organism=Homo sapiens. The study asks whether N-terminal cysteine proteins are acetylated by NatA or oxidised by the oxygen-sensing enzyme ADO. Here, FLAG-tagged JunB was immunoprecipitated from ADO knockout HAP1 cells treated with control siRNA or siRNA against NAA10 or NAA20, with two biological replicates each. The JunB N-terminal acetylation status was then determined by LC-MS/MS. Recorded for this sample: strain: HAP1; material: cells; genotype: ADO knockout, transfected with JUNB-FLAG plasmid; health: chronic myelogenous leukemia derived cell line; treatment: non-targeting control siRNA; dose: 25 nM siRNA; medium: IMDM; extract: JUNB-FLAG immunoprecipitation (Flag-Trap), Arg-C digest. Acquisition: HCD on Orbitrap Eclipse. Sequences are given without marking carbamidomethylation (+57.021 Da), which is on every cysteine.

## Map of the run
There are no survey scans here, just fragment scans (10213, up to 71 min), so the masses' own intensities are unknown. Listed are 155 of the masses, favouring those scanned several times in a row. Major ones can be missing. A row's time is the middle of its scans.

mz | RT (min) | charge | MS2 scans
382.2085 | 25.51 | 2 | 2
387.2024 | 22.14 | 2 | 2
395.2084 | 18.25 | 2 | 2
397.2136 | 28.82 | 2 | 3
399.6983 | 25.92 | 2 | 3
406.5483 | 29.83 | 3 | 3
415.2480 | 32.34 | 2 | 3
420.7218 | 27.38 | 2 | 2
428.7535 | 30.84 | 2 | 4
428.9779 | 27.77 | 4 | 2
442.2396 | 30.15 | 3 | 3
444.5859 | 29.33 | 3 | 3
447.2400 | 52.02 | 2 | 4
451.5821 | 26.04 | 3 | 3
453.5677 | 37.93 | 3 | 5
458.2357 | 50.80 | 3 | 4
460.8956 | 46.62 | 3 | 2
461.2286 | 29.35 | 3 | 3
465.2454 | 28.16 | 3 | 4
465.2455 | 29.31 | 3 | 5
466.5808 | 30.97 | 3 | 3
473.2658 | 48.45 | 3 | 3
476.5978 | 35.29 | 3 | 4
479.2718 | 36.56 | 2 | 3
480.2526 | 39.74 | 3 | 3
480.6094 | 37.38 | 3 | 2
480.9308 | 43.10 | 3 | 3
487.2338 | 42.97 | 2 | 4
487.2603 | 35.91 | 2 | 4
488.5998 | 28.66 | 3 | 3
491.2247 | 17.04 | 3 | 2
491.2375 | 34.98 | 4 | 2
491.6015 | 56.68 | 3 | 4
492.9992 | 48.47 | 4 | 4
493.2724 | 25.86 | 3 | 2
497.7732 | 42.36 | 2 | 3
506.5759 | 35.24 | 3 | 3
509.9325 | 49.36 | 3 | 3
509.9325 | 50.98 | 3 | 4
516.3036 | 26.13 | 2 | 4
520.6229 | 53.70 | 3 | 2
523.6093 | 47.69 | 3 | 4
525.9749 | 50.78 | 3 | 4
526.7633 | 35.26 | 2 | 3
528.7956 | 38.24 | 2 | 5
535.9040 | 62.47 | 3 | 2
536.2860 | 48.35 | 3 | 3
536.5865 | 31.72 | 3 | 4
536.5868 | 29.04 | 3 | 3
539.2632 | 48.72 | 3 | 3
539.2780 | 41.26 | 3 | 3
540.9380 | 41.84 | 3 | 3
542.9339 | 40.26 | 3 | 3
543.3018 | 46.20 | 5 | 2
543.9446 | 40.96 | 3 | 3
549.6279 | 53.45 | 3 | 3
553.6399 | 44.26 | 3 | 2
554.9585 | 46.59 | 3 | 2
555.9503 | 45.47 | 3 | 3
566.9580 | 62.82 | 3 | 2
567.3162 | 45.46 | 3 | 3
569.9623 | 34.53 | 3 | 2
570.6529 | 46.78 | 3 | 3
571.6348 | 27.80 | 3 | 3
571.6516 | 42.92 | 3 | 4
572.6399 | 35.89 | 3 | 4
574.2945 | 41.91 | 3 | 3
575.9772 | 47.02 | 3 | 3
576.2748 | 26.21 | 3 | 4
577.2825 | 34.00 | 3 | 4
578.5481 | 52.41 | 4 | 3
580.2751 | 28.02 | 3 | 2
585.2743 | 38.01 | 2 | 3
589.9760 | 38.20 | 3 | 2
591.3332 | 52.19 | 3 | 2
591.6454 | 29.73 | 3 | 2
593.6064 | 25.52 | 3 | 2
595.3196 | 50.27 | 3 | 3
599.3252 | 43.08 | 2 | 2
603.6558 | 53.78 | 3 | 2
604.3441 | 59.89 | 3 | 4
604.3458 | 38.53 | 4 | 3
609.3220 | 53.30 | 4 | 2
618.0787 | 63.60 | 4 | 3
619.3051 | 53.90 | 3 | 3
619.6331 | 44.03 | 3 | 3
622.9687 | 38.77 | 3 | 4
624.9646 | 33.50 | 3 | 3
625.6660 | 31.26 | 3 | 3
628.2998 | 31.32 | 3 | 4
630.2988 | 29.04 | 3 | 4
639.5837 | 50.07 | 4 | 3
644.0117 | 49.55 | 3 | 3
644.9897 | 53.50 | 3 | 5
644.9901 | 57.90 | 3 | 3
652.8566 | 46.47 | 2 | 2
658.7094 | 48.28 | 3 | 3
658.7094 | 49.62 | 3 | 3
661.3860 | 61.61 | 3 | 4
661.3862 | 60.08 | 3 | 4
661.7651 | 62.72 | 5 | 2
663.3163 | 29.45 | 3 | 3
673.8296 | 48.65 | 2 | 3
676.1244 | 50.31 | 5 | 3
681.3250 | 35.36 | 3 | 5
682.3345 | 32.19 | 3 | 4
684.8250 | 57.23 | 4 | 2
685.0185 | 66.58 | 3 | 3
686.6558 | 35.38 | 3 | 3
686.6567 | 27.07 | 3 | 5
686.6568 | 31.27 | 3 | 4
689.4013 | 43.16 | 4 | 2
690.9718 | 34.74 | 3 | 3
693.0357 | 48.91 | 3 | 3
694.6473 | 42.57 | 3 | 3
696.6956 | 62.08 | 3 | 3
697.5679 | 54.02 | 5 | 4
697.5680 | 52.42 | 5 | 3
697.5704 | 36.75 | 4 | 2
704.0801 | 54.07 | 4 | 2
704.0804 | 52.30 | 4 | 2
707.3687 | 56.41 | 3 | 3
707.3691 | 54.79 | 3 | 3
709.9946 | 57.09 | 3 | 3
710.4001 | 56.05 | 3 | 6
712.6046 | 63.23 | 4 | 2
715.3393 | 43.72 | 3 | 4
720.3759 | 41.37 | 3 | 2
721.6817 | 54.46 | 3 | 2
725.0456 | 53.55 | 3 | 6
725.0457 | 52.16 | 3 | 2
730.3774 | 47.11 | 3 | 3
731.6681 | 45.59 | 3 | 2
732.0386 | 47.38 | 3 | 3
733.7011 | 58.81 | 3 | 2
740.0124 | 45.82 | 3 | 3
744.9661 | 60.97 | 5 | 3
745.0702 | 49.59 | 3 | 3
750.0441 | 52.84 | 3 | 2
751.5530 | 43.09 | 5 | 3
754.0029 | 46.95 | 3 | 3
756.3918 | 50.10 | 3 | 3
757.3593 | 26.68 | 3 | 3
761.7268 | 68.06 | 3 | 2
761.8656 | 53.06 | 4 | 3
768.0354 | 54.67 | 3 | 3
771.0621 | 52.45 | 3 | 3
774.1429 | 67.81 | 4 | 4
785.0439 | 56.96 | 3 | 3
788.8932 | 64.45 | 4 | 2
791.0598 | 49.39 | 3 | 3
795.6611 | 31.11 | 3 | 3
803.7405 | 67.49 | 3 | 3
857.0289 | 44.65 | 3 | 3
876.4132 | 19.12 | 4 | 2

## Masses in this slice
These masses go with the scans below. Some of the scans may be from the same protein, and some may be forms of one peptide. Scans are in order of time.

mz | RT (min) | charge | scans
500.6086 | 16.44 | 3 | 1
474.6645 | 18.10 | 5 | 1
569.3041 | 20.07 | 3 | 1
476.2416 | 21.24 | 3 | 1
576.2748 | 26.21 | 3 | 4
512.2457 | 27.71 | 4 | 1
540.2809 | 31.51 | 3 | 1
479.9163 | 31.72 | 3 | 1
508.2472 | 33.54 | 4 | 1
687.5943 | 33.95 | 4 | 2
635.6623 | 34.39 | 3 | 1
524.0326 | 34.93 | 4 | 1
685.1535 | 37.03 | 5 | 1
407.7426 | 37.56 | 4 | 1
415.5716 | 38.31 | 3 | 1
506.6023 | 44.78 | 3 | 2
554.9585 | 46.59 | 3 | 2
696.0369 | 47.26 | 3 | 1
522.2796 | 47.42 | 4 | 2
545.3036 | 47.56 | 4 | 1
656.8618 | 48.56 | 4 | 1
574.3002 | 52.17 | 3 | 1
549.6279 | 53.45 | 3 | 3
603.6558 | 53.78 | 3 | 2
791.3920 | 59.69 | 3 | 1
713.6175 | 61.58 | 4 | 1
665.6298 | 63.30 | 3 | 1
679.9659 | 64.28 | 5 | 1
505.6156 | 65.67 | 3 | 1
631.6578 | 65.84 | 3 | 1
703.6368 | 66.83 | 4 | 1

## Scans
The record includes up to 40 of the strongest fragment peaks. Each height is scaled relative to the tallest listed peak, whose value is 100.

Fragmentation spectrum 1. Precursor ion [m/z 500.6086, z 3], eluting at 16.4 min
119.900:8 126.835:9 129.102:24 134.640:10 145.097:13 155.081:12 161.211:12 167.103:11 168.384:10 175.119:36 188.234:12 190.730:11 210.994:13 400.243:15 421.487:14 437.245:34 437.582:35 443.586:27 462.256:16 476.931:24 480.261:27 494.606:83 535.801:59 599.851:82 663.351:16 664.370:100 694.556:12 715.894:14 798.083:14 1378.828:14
Ranking:
  ATEKMKTRELHR: 0.90
Fragment assignments: 664.370 [y10++], 494.606 [p-H2O+++], 599.851 [y9++], 535.801 [y8++], 175.119 [y1+], 476.931 [y11+++], 663.351 [b11++], 145.097 [a2+], 155.081 [b2-H2O+]

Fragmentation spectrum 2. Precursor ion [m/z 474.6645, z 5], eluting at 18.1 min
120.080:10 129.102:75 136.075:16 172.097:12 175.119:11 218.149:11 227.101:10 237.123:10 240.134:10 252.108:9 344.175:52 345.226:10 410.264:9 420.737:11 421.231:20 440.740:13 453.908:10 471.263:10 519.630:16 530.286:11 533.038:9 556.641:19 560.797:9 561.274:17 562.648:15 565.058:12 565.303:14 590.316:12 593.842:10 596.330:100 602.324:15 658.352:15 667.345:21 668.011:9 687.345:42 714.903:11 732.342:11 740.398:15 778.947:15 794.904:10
Ranking: unidentified

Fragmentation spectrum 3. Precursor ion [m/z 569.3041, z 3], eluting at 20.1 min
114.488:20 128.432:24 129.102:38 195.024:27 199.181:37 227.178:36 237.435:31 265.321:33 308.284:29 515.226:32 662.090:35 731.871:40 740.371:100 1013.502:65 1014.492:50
Ranking:
  LLKSNHPEDLQAANR: 0.60
Fragment assignments: 740.371 [y13++], 1013.502 [y9+], 199.181 [a2+], 227.178 [b2+]

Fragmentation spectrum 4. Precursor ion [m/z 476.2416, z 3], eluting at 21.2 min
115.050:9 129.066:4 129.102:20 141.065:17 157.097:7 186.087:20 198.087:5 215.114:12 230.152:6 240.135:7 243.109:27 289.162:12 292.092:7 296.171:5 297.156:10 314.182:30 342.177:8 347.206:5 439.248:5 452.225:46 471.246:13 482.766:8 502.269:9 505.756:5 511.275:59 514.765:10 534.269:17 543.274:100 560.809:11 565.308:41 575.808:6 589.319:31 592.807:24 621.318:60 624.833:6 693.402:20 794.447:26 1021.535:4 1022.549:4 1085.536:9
Ranking:
  GGAGVGSM(ox)TKIYGGR: 0.99
Fragment assignments: 543.274 [y10++], 621.318 [y12++], 511.275 [y10-CH4SO++], 452.225 [y4+], 565.308 [y5+], 589.319 [y12-CH4SO++], 314.182 [a5+], 243.109 [b4+], 794.447 [y7+], 592.807 [y11++], 129.102 [GV-CO internal], 186.087 [b3+], 693.402 [y6+], 534.269 [y10-H2O++], 471.246 [y8++], 215.114 [y2-NH3+], 289.162 [y3+], 560.809 [y11-CH4SO++], 514.765 [y9++], 115.050 [b2+], 1085.536 [y10+], 342.177 [b5+], 482.766 [y9-CH4SO++], 157.097 [GV internal], 230.152 [TK internal], 505.756 [y9-H2O++], 439.248 [y8-CH4SO++], 347.206 [y6++], 129.066 [GA internal], 1021.535 [y10-CH4SO+]

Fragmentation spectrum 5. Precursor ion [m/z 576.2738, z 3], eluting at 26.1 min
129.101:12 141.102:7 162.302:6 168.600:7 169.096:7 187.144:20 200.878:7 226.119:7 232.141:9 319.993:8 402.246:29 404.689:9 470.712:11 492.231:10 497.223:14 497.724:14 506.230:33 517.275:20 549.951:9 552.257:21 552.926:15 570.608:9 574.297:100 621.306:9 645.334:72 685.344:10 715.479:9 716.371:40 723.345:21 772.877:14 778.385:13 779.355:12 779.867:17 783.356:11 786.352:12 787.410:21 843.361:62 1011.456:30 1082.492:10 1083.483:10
Ranking:
  DGGGVRDEGPAAAGDGLGR: 0.99
Fragment assignments: 574.297 [y6+], 645.334 [y7+], 843.361 [b9+], 716.371 [y8+], 506.230 [b11++], 1011.456 [b11+], 402.246 [y4+], 787.410 [y9+], 517.275 [y5+], 497.724 [b11-H2O++ iso1], 497.223 [b11-H2O++], 470.712 [b10++], 1082.492 [b12+], 232.141 [y2+], 570.608 [p-NH3+++], 141.102 [PA-CO internal], 169.096 [PA internal], 226.119 [GPA internal]

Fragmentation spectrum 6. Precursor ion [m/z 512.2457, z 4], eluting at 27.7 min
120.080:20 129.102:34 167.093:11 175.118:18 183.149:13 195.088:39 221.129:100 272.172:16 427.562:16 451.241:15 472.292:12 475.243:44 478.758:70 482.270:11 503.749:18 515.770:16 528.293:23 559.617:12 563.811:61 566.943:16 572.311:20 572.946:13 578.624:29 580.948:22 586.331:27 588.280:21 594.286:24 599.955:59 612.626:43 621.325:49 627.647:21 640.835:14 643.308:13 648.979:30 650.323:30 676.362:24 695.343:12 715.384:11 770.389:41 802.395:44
Ranking:
  TFGHNTM(ox)DAVPRIDHYR: 0.99
Fragment assignments: 221.129 [a2+], 478.758 [y7++], 563.811 [y9++], 599.955 [y15+++], 621.325 [y10++], 802.395 [y13++], 475.243 [y3+], 770.389 [y13-CH4SO++], 195.088 [GH internal], 648.979 [y16+++], 528.293 [y8++], 580.948 [y14+++], 120.080 [F immonium], 175.118 [y1+], 167.093 [GH-CO internal], 482.270 [PRID internal]

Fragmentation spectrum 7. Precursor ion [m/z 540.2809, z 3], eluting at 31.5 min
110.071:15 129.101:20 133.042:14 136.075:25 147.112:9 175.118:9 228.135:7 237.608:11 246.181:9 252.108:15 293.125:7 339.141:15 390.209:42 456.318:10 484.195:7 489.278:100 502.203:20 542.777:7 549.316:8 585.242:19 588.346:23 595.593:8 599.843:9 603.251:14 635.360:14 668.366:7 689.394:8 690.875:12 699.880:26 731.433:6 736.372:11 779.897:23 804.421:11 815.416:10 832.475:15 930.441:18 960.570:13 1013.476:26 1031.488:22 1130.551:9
Ranking:
  KILDDTEDTVVSQR: 0.90
Fragment assignments: 489.278 [y4+], 390.209 [y3+], 1013.476 [b9-H2O+], 588.346 [y5+], 1031.488 [b9+], 930.441 [b8+], 804.421 [y7+], 815.416 [b7+], 1130.551 [b10+], 175.118 [y1+], 689.394 [y6+], 668.366 [b6-H2O+]

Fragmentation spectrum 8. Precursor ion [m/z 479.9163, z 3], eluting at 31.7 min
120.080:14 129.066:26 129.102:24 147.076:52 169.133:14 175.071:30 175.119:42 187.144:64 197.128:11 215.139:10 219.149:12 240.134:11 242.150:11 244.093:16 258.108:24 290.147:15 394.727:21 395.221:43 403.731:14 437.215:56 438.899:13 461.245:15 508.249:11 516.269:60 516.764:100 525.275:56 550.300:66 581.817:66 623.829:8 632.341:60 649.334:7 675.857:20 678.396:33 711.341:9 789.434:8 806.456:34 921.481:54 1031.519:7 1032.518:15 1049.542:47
Ranking:
  SSTIQDQKLFDR: 0.99
Fragment assignments: 516.764 [y8-NH3++], 581.817 [y9++], 550.300 [y4+], 187.144 [TI-CO internal], 516.269 [y8-H2O++], 632.341 [y10++], 525.275 [y8++], 437.215 [y3+], 921.481 [y7+], 147.076 [a2+], 1049.542 [y8+], 395.221 [y6-NH3++], 175.119 [y1+], 806.456 [y6+], 678.396 [y5+], 175.071 [b2+], 258.108 [b3-H2O+], 394.727 [y6-H2O++], 675.857 [y11++], 244.093 [QD internal], 461.245 [y7++], 290.147 [y2+], 1032.518 [y8-NH3+], 403.731 [y6++], 120.080 [F immonium], 242.150 [IQ internal], 197.128 [TI-H2O internal], 215.139 [TI internal], 789.434 [y6-NH3+], 623.829 [y10-NH3++]

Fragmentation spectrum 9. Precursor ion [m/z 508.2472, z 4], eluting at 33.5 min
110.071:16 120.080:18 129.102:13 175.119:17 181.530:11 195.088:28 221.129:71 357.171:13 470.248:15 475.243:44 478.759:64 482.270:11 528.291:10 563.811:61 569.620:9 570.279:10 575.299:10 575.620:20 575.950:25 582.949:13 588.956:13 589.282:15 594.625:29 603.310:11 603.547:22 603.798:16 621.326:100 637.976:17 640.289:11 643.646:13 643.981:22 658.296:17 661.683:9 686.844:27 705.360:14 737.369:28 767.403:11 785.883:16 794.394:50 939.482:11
Compared with scan 6, this peptide measures about 15.99 Da lighter. Shared peaks include scan 6's y1+, y3+, y7++, y8++, y9++ and y10++. Moved by the same mass, divided by the ion's charge: that scan's y13++ to 794.394, y14+++ to 575.620, y15+++ to 594.625, y16+++ to 643.646.
Ranking:
  TFGHNTMDAVPRIDHYR: 0.99
Fragment assignments: 621.326 [y10++], 221.129 [a2+], 478.759 [y7++], 563.811 [y9++], 794.394 [y13++], 475.243 [y3+], 594.625 [y15+++], 737.369 [y12++], 195.088 [GH internal], 686.844 [y11++], 575.950 [y14+++ iso1], 643.981 [y16+++ iso1], 575.620 [y14+++], 120.080 [F immonium], 658.296 [b6+], 175.119 [y1+], 785.883 [y13-NH3++], 110.071 [H immonium], 470.248 [y7-NH3++], 643.646 [y16+++], 939.482 [y7-NH3+], 482.270 [PRID internal], 640.289 [b6-H2O+], 528.291 [y8++]

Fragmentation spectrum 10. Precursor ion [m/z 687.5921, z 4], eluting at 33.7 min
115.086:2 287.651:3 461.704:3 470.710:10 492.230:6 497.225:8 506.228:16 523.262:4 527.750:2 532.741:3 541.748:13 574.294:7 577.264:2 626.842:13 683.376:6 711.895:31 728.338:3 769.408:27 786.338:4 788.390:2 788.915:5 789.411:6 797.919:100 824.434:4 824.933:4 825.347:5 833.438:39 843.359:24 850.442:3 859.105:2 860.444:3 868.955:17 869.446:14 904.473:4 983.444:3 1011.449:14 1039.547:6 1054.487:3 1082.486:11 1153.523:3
Relative to scan 5, the neutral mass is about 1020.54 Da heavier. The peaks in common include scan 5's b9+, b10++, b11+, b11++ and b12+.
Ranking:
  DGGGVRDEGPAAAGDGLGRPLGPTPSQSR: 0.90
Fragment assignments: 797.919 [y16++], 833.438 [y17++], 711.895 [y14++], 769.408 [y15++], 843.359 [b9+], 868.955 [y18++], 506.228 [b11++], 1011.449 [b11+], 626.842 [y12++], 541.748 [b12++], 1082.486 [b12+], 470.710 [b10++], 497.225 [b11-H2O++], 574.294 [y5+], 789.411 [y16-NH3++], 1039.547 [y10+], 788.915 [y16-H2O++], 825.347 [b9-H2O+], 904.473 [y19++], 824.933 [y17-H2O++ iso1], 824.434 [y17-H2O++], 786.338 [b8+], 532.741 [b12-H2O++], 1054.487 [a12+], 1153.523 [b13+], 287.651 [y5++], 461.704 [b10-H2O++], 860.444 [y18-NH3++], 577.264 [b13++], 859.105 [y27+++]

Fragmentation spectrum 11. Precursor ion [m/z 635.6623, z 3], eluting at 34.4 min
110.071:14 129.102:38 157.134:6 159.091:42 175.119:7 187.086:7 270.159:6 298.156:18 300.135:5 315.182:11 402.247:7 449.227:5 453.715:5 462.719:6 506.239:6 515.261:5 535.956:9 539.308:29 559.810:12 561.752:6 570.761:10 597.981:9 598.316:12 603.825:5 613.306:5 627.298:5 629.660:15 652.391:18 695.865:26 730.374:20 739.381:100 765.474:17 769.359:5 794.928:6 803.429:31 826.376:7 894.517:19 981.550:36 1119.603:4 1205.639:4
Ranking:
  (ac)-AWKSGGASHSELIHNLR: 0.99
Fragment assignments: 739.381 [y14++], 159.091 [W immonium], 981.550 [y8+], 803.429 [y15++], 539.308 [y4+], 695.865 [y13++], 730.374 [y14-H2O++], 894.517 [y7+], 652.391 [y5+], 765.474 [y6+], 629.660 [p-H2O+++], 110.071 [H immonium], 559.810 [y9++], 598.316 [y16+++ iso1], 315.182 [WK internal], 570.761 [b11++], 535.956 [y15+++], 597.981 [y16+++], 175.119 [y1+], 402.247 [y3+], 462.719 [b9++], 270.159 [y4++], 561.752 [b11-H2O++], 506.239 [b10++], 515.261 [b4+], 453.715 [b9-H2O++], 627.298 [b12++], 300.135 [b2+], 769.359 [b8-H2O+], 1205.639 [y10+]

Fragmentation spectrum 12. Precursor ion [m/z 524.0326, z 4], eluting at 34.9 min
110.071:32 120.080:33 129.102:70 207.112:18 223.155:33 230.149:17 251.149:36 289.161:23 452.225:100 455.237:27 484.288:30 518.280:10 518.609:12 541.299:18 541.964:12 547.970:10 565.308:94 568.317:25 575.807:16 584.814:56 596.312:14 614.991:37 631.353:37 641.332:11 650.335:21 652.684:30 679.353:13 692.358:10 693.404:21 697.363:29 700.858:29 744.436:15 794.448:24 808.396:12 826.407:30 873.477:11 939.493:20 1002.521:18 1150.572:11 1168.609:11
Relative to scan 4, the neutral mass is about 666.40 Da heavier. The peaks in common include that scan's y3+, y4+, y5+, y6+ and y7+.
Ranking:
  HLYLRGGAGVGSMTKIYGGR: 0.90
Fragment assignments: 452.225 [y4+], 565.308 [y5+], 584.814 [b12++], 614.991 [y18+++], 251.149 [b2+], 223.155 [a2+], 110.071 [H immonium], 652.684 [y19+++], 700.858 [b14++], 794.448 [y7+], 289.161 [y3+], 693.404 [y6+], 650.335 [b13++], 541.299 [b11++], 230.149 [TK internal], 575.807 [b12-H2O++], 641.332 [b13-H2O++], 547.970 [b16+++]

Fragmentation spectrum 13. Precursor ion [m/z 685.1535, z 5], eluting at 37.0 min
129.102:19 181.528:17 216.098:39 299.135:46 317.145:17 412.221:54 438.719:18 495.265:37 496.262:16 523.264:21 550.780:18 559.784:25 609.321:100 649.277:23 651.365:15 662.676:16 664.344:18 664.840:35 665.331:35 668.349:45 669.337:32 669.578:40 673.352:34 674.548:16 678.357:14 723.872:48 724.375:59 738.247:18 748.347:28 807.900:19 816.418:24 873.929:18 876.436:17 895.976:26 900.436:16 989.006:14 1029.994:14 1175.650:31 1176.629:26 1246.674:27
Ranking:
  NTTIPTKKSQVFSTAADGQTQVEIKVCQGER: 0.90
Fragment assignments: 609.321 [y10++], 724.375 [y12++ iso1], 412.221 [b4-H2O+], 723.872 [y12++], 299.135 [b3-H2O+], 216.098 [b2+], 495.265 [y8++], 664.840 [y11-NH3++], 673.352 [y11++], 748.347 [y6+], 895.976 [b17++], 559.784 [y9++], 816.418 [y14++], 649.277 [y5+], 807.900 [y14-NH3++], 438.719 [y7++], 550.780 [y9-H2O++], 873.929 [y15++], 664.344 [y11-H2O++], 876.436 [y7+], 317.145 [b3+], 900.436 [y16-H2O++], 1029.994 [y19-H2O++]

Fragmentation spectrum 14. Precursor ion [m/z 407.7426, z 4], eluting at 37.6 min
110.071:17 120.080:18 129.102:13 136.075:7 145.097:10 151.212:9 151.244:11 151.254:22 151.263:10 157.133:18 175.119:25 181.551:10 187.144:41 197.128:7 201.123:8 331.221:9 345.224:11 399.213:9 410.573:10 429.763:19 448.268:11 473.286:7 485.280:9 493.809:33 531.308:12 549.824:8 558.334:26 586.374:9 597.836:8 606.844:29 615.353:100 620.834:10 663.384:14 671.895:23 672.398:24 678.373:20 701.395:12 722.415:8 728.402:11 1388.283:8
Ranking:
  LATLNEKLTALERR: 0.99
Fragment assignments: 615.353 [y10++], 493.809 [y8++], 606.844 [y10-NH3++], 558.334 [y9++], 175.119 [y1+], 672.398 [y11++ iso1], 671.895 [y11++], 429.763 [y7++], 157.133 [a2+], 663.384 [y11-NH3++], 448.268 [y11+++], 728.402 [y6-NH3+], 410.573 [y10+++], 331.221 [y2+], 485.280 [b13+++], 722.415 [y12++], 549.824 [y9-NH3++]

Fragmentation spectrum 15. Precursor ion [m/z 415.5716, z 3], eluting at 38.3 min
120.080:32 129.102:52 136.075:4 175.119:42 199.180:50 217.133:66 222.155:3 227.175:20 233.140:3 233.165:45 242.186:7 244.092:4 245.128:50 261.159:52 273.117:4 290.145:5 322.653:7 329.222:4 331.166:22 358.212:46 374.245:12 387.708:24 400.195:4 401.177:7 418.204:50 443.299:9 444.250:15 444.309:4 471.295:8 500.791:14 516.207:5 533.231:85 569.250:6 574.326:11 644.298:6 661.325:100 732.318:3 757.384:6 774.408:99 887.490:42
Ranking:
  PFLIIKDQDR: 0.90
Fragment assignments: 661.325 [y5+], 774.408 [y6+], 533.231 [y4+], 217.133 [a2+], 261.159 [FL internal], 418.204 [y3+], 245.128 [b2+], 199.180 [LI-CO internal], 358.212 [b3+], 233.165 [FL-CO internal], 887.490 [y7+], 175.119 [y1+], 120.080 [F immonium], 387.708 [y6++], 331.166 [y5++], 227.175 [LI internal], 444.250 [y7++], 500.791 [y8++], 374.245 [FLI internal], 574.326 [y9++], 443.299 [a4+], 471.295 [b4+], 322.653 [y5-NH3++], 242.186 [IK internal], 401.177 [y3-NH3+], 644.298 [y5-NH3+], 757.384 [y6-NH3+], 516.207 [y4-NH3+], 290.145 [y2+], 400.195 [y3-H2O+], 244.092 [DQ internal], 273.117 [y2-NH3+]

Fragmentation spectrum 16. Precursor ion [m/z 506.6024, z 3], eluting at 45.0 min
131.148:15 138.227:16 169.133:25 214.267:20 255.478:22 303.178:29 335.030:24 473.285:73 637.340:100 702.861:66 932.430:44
Ranking:
  IMCRLEELGLAGR: 0.90
Fragment assignments: 637.340 [y11++], 473.285 [y5+], 702.861 [y12++], 932.430 [b7+], 303.178 [y3+]

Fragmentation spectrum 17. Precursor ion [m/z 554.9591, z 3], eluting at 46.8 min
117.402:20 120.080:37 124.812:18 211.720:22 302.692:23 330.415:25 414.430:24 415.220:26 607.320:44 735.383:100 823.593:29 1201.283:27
Ranking:
  M(ox)PKVQQTVQDLFGR: 0.60
Fragment assignments: 735.383 [y6+], 607.320 [y5+], 120.080 [F immonium], 415.220 [b7++]

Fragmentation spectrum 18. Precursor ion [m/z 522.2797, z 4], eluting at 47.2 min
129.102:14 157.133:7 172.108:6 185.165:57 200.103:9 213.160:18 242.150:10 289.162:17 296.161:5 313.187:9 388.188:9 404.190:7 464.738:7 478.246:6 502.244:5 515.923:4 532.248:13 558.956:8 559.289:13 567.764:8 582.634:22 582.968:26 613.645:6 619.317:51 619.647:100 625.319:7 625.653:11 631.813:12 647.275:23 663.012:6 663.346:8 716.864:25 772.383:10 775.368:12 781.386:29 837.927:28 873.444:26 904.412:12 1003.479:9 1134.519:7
Ranking:
  VLQALEGLKMVEKDQDGGR: 0.99
Fragment assignments: 185.165 [a2+], 781.386 [y14++], 837.927 [y15++], 582.968 [y16+++ iso1], 873.444 [y16++], 716.864 [y13++], 647.275 [y6+], 582.634 [y16+++], 213.160 [b2+], 289.162 [y3+], 559.289 [y15+++ iso1], 532.248 [y5+], 631.813 [y11++], 904.412 [y8+], 775.368 [y7+], 625.653 [y17+++ iso1], 242.150 [LQ internal], 772.383 [y14-H2O++], 313.187 [LQA internal], 1003.479 [y9+], 388.188 [y7++], 200.103 [QA internal], 567.764 [y10++], 663.346 [y18+++ iso1], 558.956 [y15+++], 625.319 [y17+++], 404.190 [y4+], 1134.519 [y10+], 478.246 [y13+++], 663.012 [y18+++], 172.108 [QA-CO internal], 502.244 [y9++]

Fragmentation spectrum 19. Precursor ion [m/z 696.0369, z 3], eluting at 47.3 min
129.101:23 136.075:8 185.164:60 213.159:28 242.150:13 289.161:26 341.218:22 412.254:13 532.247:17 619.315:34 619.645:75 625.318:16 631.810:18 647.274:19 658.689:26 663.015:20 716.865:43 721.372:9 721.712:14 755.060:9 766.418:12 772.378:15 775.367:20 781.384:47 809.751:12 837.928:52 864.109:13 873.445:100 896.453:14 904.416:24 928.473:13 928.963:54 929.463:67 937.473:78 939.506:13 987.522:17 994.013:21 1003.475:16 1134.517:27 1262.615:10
Same neutral mass as scan 18, in a different charge state and at about the same time. Shared peaks include scan 18's y10+, y11++, y13++, y14++, y15++, y16++, y17+++ and y18+++.
Ranking:
  VLQALEGLKMVEKDQDGGR: 0.99
Fragment assignments: 873.445 [y16++], 937.473 [y17++], 929.463 [y17-NH3++ iso1], 185.164 [a2+], 928.963 [y17-NH3++], 837.928 [y15++], 781.384 [y14++], 716.865 [y13++], 213.159 [b2+], 1134.517 [y10+], 289.161 [y3+], 904.416 [y8+], 341.218 [b3+], 994.013 [y18++], 775.367 [y7+], 663.015 [y18+++], 647.274 [y6+], 631.810 [y11++], 532.247 [y5+], 625.318 [y17+++], 1003.475 [y9+], 772.378 [y14-H2O++], 412.254 [b4+], 928.473 [y17-H2O++], 242.150 [LQ internal], 1262.615 [y11+]

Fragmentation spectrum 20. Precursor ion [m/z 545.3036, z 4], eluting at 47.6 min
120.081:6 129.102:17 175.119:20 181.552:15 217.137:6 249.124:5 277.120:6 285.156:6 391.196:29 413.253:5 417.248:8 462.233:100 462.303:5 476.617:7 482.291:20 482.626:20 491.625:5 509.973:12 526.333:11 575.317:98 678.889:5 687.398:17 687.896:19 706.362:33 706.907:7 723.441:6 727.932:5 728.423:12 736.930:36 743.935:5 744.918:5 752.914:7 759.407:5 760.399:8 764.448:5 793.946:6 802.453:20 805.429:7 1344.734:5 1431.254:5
Ranking:
  KNGIIKTDKVFEVMLATDR: 0.90
Fragment assignments: 462.233 [y4+], 575.317 [y5+], 736.930 [b13++], 706.362 [y6+], 391.196 [y3+], 802.453 [b14++], 175.119 [y1+], 687.896 [b12++ iso1], 687.398 [b12++], 728.423 [b13-NH3++], 526.333 [b5+], 805.429 [y7+], 120.081 [F immonium], 285.156 [NGI internal], 277.120 [FE internal], 793.946 [b14-NH3++], 678.889 [b12-NH3++], 249.124 [FE-CO internal], 413.253 [b4+], 727.932 [b13-H2O++], 491.625 [b13+++]

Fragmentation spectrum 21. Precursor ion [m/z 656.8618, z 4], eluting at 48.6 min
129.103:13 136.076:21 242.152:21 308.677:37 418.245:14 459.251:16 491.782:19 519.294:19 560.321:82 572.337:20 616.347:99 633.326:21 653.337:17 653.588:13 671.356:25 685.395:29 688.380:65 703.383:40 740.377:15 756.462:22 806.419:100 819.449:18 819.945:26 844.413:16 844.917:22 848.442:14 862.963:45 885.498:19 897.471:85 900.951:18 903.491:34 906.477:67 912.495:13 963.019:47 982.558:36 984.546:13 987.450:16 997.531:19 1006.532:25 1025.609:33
Ranking:
  LQVKVTQLDPKEEEVSLQGINTR: 0.90
Fragment assignments: 560.321 [y5+], 688.380 [y6+], 903.491 [b16-H2O++], 1025.609 [b9+], 819.945 [b14++ iso1], 671.356 [y6-NH3+], 242.152 [b2+], 819.449 [b14++], 912.495 [b16++]
Likely interfering peptide: APLTGHSCYPEALLHFR/3 at m/z 657.00, with 459.251 [y3+], 572.337 [y4+], 756.462 [y6+], 885.498 [y7+], 982.558 [y8+], 987.450 [b9+]

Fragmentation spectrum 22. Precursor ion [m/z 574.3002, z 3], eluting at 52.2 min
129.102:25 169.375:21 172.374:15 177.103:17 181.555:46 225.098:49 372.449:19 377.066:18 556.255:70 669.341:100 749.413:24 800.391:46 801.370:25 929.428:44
Ranking:
  SHVKVLQEMLSMYR: 0.90
Fragment assignments: 669.341 [y5+], 556.255 [y4+], 225.098 [b2+], 800.391 [y6+], 929.428 [y7+]

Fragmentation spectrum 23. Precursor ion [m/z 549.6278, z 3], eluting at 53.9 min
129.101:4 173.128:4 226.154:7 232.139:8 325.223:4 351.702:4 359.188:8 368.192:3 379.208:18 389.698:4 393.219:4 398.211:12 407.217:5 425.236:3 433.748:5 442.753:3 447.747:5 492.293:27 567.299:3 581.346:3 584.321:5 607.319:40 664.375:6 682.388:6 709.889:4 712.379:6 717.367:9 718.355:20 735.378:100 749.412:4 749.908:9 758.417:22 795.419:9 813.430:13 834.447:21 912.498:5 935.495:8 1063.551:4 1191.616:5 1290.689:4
Ranking:
  MPKVQQTVQDLFGR: 0.99
Fragment assignments: 735.378 [y6+], 607.319 [y5+], 492.293 [y4+], 758.417 [y13++], 834.447 [y7+], 718.355 [y6-NH3+], 379.208 [y3+], 813.430 [b7+], 398.211 [b7-H2O++], 749.908 [y13-NH3++], 795.419 [b7-H2O+], 717.367 [y6-H2O+], 935.495 [y8+], 359.188 [y6-H2O++], 232.139 [y2+], 226.154 [PK internal], 712.379 [b6+], 682.388 [PKVQQT internal], 912.498 [b8+], 1191.616 [y10+], 407.217 [b7++], 584.321 [b5+], 447.747 [b8-H2O++], 325.223 [PKV internal], 1290.689 [y11+], 749.412 [y13-H2O++], 709.889 [y12++], 1063.551 [y9+], 567.299 [b5-NH3+], 368.192 [y6++]

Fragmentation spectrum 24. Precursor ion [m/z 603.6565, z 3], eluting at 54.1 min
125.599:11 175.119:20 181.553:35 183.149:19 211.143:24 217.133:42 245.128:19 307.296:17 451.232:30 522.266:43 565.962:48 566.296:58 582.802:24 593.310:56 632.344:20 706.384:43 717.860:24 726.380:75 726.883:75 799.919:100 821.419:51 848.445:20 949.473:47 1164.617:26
Ranking:
  LPFSTVSKQDLAAFER: 0.99
Fragment assignments: 799.919 [y14++], 726.883 [y13++ iso1], 726.380 [y13++], 566.296 [y15+++ iso1], 593.310 [y5+], 821.419 [y7+], 565.962 [y15+++], 949.473 [y8+], 706.384 [y6+], 522.266 [y4+], 217.133 [PF-CO internal], 451.232 [y3+], 1164.617 [y10+], 717.860 [y13-NH3++], 211.143 [b2+], 582.802 [y10++], 848.445 [y15++], 632.344 [y11++], 175.119 [y1+], 183.149 [a2+], 245.128 [PF internal]

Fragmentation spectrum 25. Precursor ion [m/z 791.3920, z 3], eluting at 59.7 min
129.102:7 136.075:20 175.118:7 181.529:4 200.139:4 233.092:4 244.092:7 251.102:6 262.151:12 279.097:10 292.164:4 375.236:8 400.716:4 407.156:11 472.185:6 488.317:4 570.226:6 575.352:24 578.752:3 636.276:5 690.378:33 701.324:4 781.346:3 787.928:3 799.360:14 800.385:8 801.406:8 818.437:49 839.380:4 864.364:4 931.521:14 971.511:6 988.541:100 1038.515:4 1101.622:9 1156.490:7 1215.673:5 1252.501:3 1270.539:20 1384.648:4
Ranking:
  YDQYKTPMENIGLQDSLLSR with an M+1 precursor: 0.90
Fragment assignments: 988.541 [y9+], 818.437 [y7+], 690.378 [y6+], 575.352 [y5+], 1270.539 [b10+], 136.075 [Y immonium], 931.521 [y8+], 799.360 [b6+], 262.151 [y2+], 407.156 [b3+], 279.097 [b2+], 1101.622 [y10+], 375.236 [y3+], 801.406 [y7-NH3+], 1156.490 [b9+], 175.118 [y1+], 244.092 [DQ internal], 251.102 [a2+], 971.511 [y9-NH3+], 472.185 [PMEN internal], 1215.673 [y11+], 400.716 [y7-H2O++], 488.317 [y4+], 292.164 [YK internal], 1038.515 [y18-NH3++], 781.346 [b6-H2O+], 578.752 [b9++]

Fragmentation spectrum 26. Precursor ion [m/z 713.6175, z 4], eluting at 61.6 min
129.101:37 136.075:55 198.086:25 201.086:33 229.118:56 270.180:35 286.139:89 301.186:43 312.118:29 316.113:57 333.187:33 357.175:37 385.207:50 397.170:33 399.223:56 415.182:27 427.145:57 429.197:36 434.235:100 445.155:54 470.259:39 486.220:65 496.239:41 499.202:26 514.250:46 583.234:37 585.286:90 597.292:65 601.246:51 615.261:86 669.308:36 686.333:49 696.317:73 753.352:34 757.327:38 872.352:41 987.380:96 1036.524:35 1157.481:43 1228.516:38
Ranking:
  GTGIVSAPVPKKLLMMAGIDDCYTSAR: 0.90
Fragment assignments: 434.235 [y4+], 987.380 [y8+], 286.139 [GID internal], 597.292 [y5+], 136.075 [Y immonium], 1157.481 [y10+], 872.352 [y7+], 757.327 [y6+], 1228.516 [y11+], 357.175 [AGID internal], 270.180 [GIV internal], 333.187 [y3+], 198.086 [b3-H2O+]

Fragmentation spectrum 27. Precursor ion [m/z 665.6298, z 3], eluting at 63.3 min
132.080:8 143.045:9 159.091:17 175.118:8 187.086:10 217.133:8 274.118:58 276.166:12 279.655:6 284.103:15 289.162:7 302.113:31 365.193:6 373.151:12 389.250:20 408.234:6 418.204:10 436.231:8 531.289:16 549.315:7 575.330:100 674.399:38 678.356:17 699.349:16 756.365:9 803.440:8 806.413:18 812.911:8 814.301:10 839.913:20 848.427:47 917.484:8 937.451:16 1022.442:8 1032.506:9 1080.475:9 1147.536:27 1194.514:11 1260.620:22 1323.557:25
Ranking:
  CKAYMCPFMQFIEGGR: 0.90
Fragment assignments: 806.413 [y7+], 678.356 [y6+], 531.289 [y5+], 937.451 [y8+], 814.301 [b6+], 418.204 [y4+], 175.118 [y1+], 289.162 [y3+]

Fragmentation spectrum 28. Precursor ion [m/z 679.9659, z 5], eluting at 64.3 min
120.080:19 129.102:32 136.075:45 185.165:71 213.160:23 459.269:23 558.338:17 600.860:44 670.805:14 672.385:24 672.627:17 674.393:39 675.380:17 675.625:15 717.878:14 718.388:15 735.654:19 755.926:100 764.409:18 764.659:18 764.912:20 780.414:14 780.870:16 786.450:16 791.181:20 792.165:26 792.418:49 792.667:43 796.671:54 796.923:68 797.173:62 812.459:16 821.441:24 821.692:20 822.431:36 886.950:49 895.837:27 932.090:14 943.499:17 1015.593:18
Ranking: no confident match

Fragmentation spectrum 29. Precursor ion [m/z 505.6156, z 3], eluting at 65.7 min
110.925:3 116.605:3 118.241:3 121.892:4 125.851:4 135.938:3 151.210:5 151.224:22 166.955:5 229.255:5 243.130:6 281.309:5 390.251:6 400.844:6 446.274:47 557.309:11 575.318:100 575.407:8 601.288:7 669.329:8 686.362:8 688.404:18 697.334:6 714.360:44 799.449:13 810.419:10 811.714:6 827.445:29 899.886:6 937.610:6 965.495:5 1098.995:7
Ranking:
  IPQGFGNLLEGLTR: 0.90
Fragment assignments: 575.318 [y5+], 446.274 [y4+], 714.360 [b7+], 827.445 [b8+], 688.404 [y6+], 799.449 [a8+], 557.309 [y5-H2O+], 810.419 [b8-NH3+], 686.362 [a7+], 697.334 [b7-NH3+]

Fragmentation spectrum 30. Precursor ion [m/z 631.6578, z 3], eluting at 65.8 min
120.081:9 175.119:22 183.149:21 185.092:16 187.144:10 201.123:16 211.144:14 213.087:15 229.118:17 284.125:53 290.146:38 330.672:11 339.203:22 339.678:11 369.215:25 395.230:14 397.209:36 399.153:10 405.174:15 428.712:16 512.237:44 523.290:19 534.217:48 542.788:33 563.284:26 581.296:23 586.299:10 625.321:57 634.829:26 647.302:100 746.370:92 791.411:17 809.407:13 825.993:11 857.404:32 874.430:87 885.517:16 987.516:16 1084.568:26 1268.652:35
Ranking:
  LDPDAIPSPIQVIEDDR: 0.99
Fragment assignments: 647.302 [y5+], 746.370 [y6+], 874.430 [y7+], 625.321 [b6+], 284.125 [PDA internal], 534.217 [y4+], 512.237 [b5+], 290.146 [y2+], 397.209 [PDAI internal], 1268.652 [y11+], 542.788 [y9++], 857.404 [y7-NH3+], 634.829 [y11++], 1084.568 [y9+], 369.215 [AIPS internal], 581.296 [PDAIPS internal], 339.203 [PIQ internal], 175.119 [y1+], 183.149 [IP-CO internal], 523.290 [PSPIQ internal], 229.118 [b2+], 987.516 [y8+], 185.092 [PS internal], 428.712 [y7-H2O++], 201.123 [a2+], 405.174 [y3+], 213.087 [DP internal], 395.230 [IPSP internal], 211.144 [IP internal], 809.407 [b8+], 586.299 [y10++], 399.153 [DPDA internal]

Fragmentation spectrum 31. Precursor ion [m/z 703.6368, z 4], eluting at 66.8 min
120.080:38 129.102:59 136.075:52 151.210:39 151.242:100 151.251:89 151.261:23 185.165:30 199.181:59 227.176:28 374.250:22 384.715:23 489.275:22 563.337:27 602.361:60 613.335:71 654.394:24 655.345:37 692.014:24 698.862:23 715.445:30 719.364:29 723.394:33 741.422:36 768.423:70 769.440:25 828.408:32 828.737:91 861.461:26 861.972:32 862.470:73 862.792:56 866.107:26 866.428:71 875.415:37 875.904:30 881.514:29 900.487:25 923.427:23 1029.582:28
Ranking:
  ILYDLHSEVQTLKDDVNILLDKAR: 0.60
Fragment assignments: 602.361 [y5+], 199.181 [a2+], 136.075 [Y immonium], 715.445 [y6+], 227.176 [b2+], 374.250 [y3+], 489.275 [y4+]

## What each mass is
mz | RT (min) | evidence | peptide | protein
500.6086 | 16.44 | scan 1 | ATEKMKTRELHR | HDAC6
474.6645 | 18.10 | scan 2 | unlabelled | -
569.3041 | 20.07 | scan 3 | LLKSNHPEDLQAANR (uncertain) | GGA2, if the peptide is right
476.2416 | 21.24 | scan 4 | GGAGVGSM(ox)TKIYGGR | RPS19
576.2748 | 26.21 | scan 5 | DGGGVRDEGPAAAGDGLGR | SLC12A2
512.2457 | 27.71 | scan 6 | TFGHNTM(ox)DAVPRIDHYR | SLC12A2
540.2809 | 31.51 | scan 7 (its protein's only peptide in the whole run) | KILDDTEDTVVSQR | RBM34 (rests on one peptide)
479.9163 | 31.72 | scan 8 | SSTIQDQKLFDR | WASF2
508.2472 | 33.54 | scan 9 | TFGHNTMDAVPRIDHYR | SLC12A2
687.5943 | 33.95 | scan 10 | DGGGVRDEGPAAAGDGLGRPLGPTPSQSR | SLC12A2
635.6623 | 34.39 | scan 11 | (ac)-AWKSGGASHSELIHNLR | PCMT1
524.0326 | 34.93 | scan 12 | HLYLRGGAGVGSMTKIYGGR | RPS19
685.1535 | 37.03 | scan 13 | NTTIPTKKSQVFSTAADGQTQVEIKVCQGER | HSPA9
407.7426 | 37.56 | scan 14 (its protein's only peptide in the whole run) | LATLNEKLTALERR | BRK1 (rests on one peptide)
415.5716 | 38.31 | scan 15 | PFLIIKDQDR | -
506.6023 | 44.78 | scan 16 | IMCRLEELGLAGR | HDAC6
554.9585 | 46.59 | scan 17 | M(ox)PKVQQTVQDLFGR (uncertain) | HSPA9, if the peptide is right
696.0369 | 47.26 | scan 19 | VLQALEGLKMVEKDQDGGR | RPS19
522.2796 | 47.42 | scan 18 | VLQALEGLKMVEKDQDGGR | RPS19
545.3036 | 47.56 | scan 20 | KNGIIKTDKVFEVMLATDR | PCMT1
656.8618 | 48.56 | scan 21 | LQVKVTQLDPKEEEVSLQGINTR | WASF2
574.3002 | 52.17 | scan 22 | SHVKVLQEMLSMYR | GGA2
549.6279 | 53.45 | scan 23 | MPKVQQTVQDLFGR | HSPA9
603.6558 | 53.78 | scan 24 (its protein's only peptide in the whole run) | LPFSTVSKQDLAAFER | D2HGDH (rests on one peptide)
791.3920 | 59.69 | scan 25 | YDQYKTPMENIGLQDSLLSR with an M+1 precursor | MCM3
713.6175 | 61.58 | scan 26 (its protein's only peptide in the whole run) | GTGIVSAPVPKKLLMMAGIDDCYTSAR | RPS2 (rests on one peptide)
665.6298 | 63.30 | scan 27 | CKAYMCPFMQFIEGGR | SEC24C (or a close relative)
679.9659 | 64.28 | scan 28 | unlabelled | -
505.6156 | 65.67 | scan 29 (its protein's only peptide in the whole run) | IPQGFGNLLEGLTR | SPA17 (rests on one peptide)
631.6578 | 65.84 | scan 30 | LDPDAIPSPIQVIEDDR | SEC24C
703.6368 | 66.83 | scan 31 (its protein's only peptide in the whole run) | ILYDLHSEVQTLKDDVNILLDKAR (uncertain) | SKA3, if the peptide is right (rests on one peptide)

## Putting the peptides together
- Scans 1 and 16: 2 peptides of Protein deacetylase HDAC6 (HDAC6, Q9UBN7). These scans cover residues 510-522 and 550-561 of its 1215 residues.
- Scans 4, 12, 18 and 19: 3 peptides of Small ribosomal subunit protein eS19 (RPS19, P39019). These scans cover residues 63-82 and 103-121 of its 145 residues.
- Scans 5, 6, 9 and 10: 3 peptides of Solute carrier family 12 member 2 (SLC12A2, P55011). These scans cover residues 52-80 and 212-228 of its 1212 residues.
- Scans 8 and 21: 2 peptides of Actin-binding protein WASF2 (WASF2, Q9Y6W5). These scans cover residues 75-97 and 102-113 of its 498 residues.
- Scans 11 and 20: 2 peptides of Protein-L-isoaspartate(D-aspartate) O-methyltransferase (PCMT1, P22061). These scans cover residues 2-37 of its 227 residues.
- Scans 13 and 23: 2 peptides of Stress-70 protein, mitochondrial (HSPA9, P38646). These scans cover residues 392-405 and 461-491 of its 679 residues. Scan 17 may belong here too.
- Scans 27 and 30: 2 peptides of Protein transport protein Sec24C (SEC24C, P53992). These scans cover residues 321-337 and 428-443 of its 1094 residues. 1 of the peptides could also come from a close relative.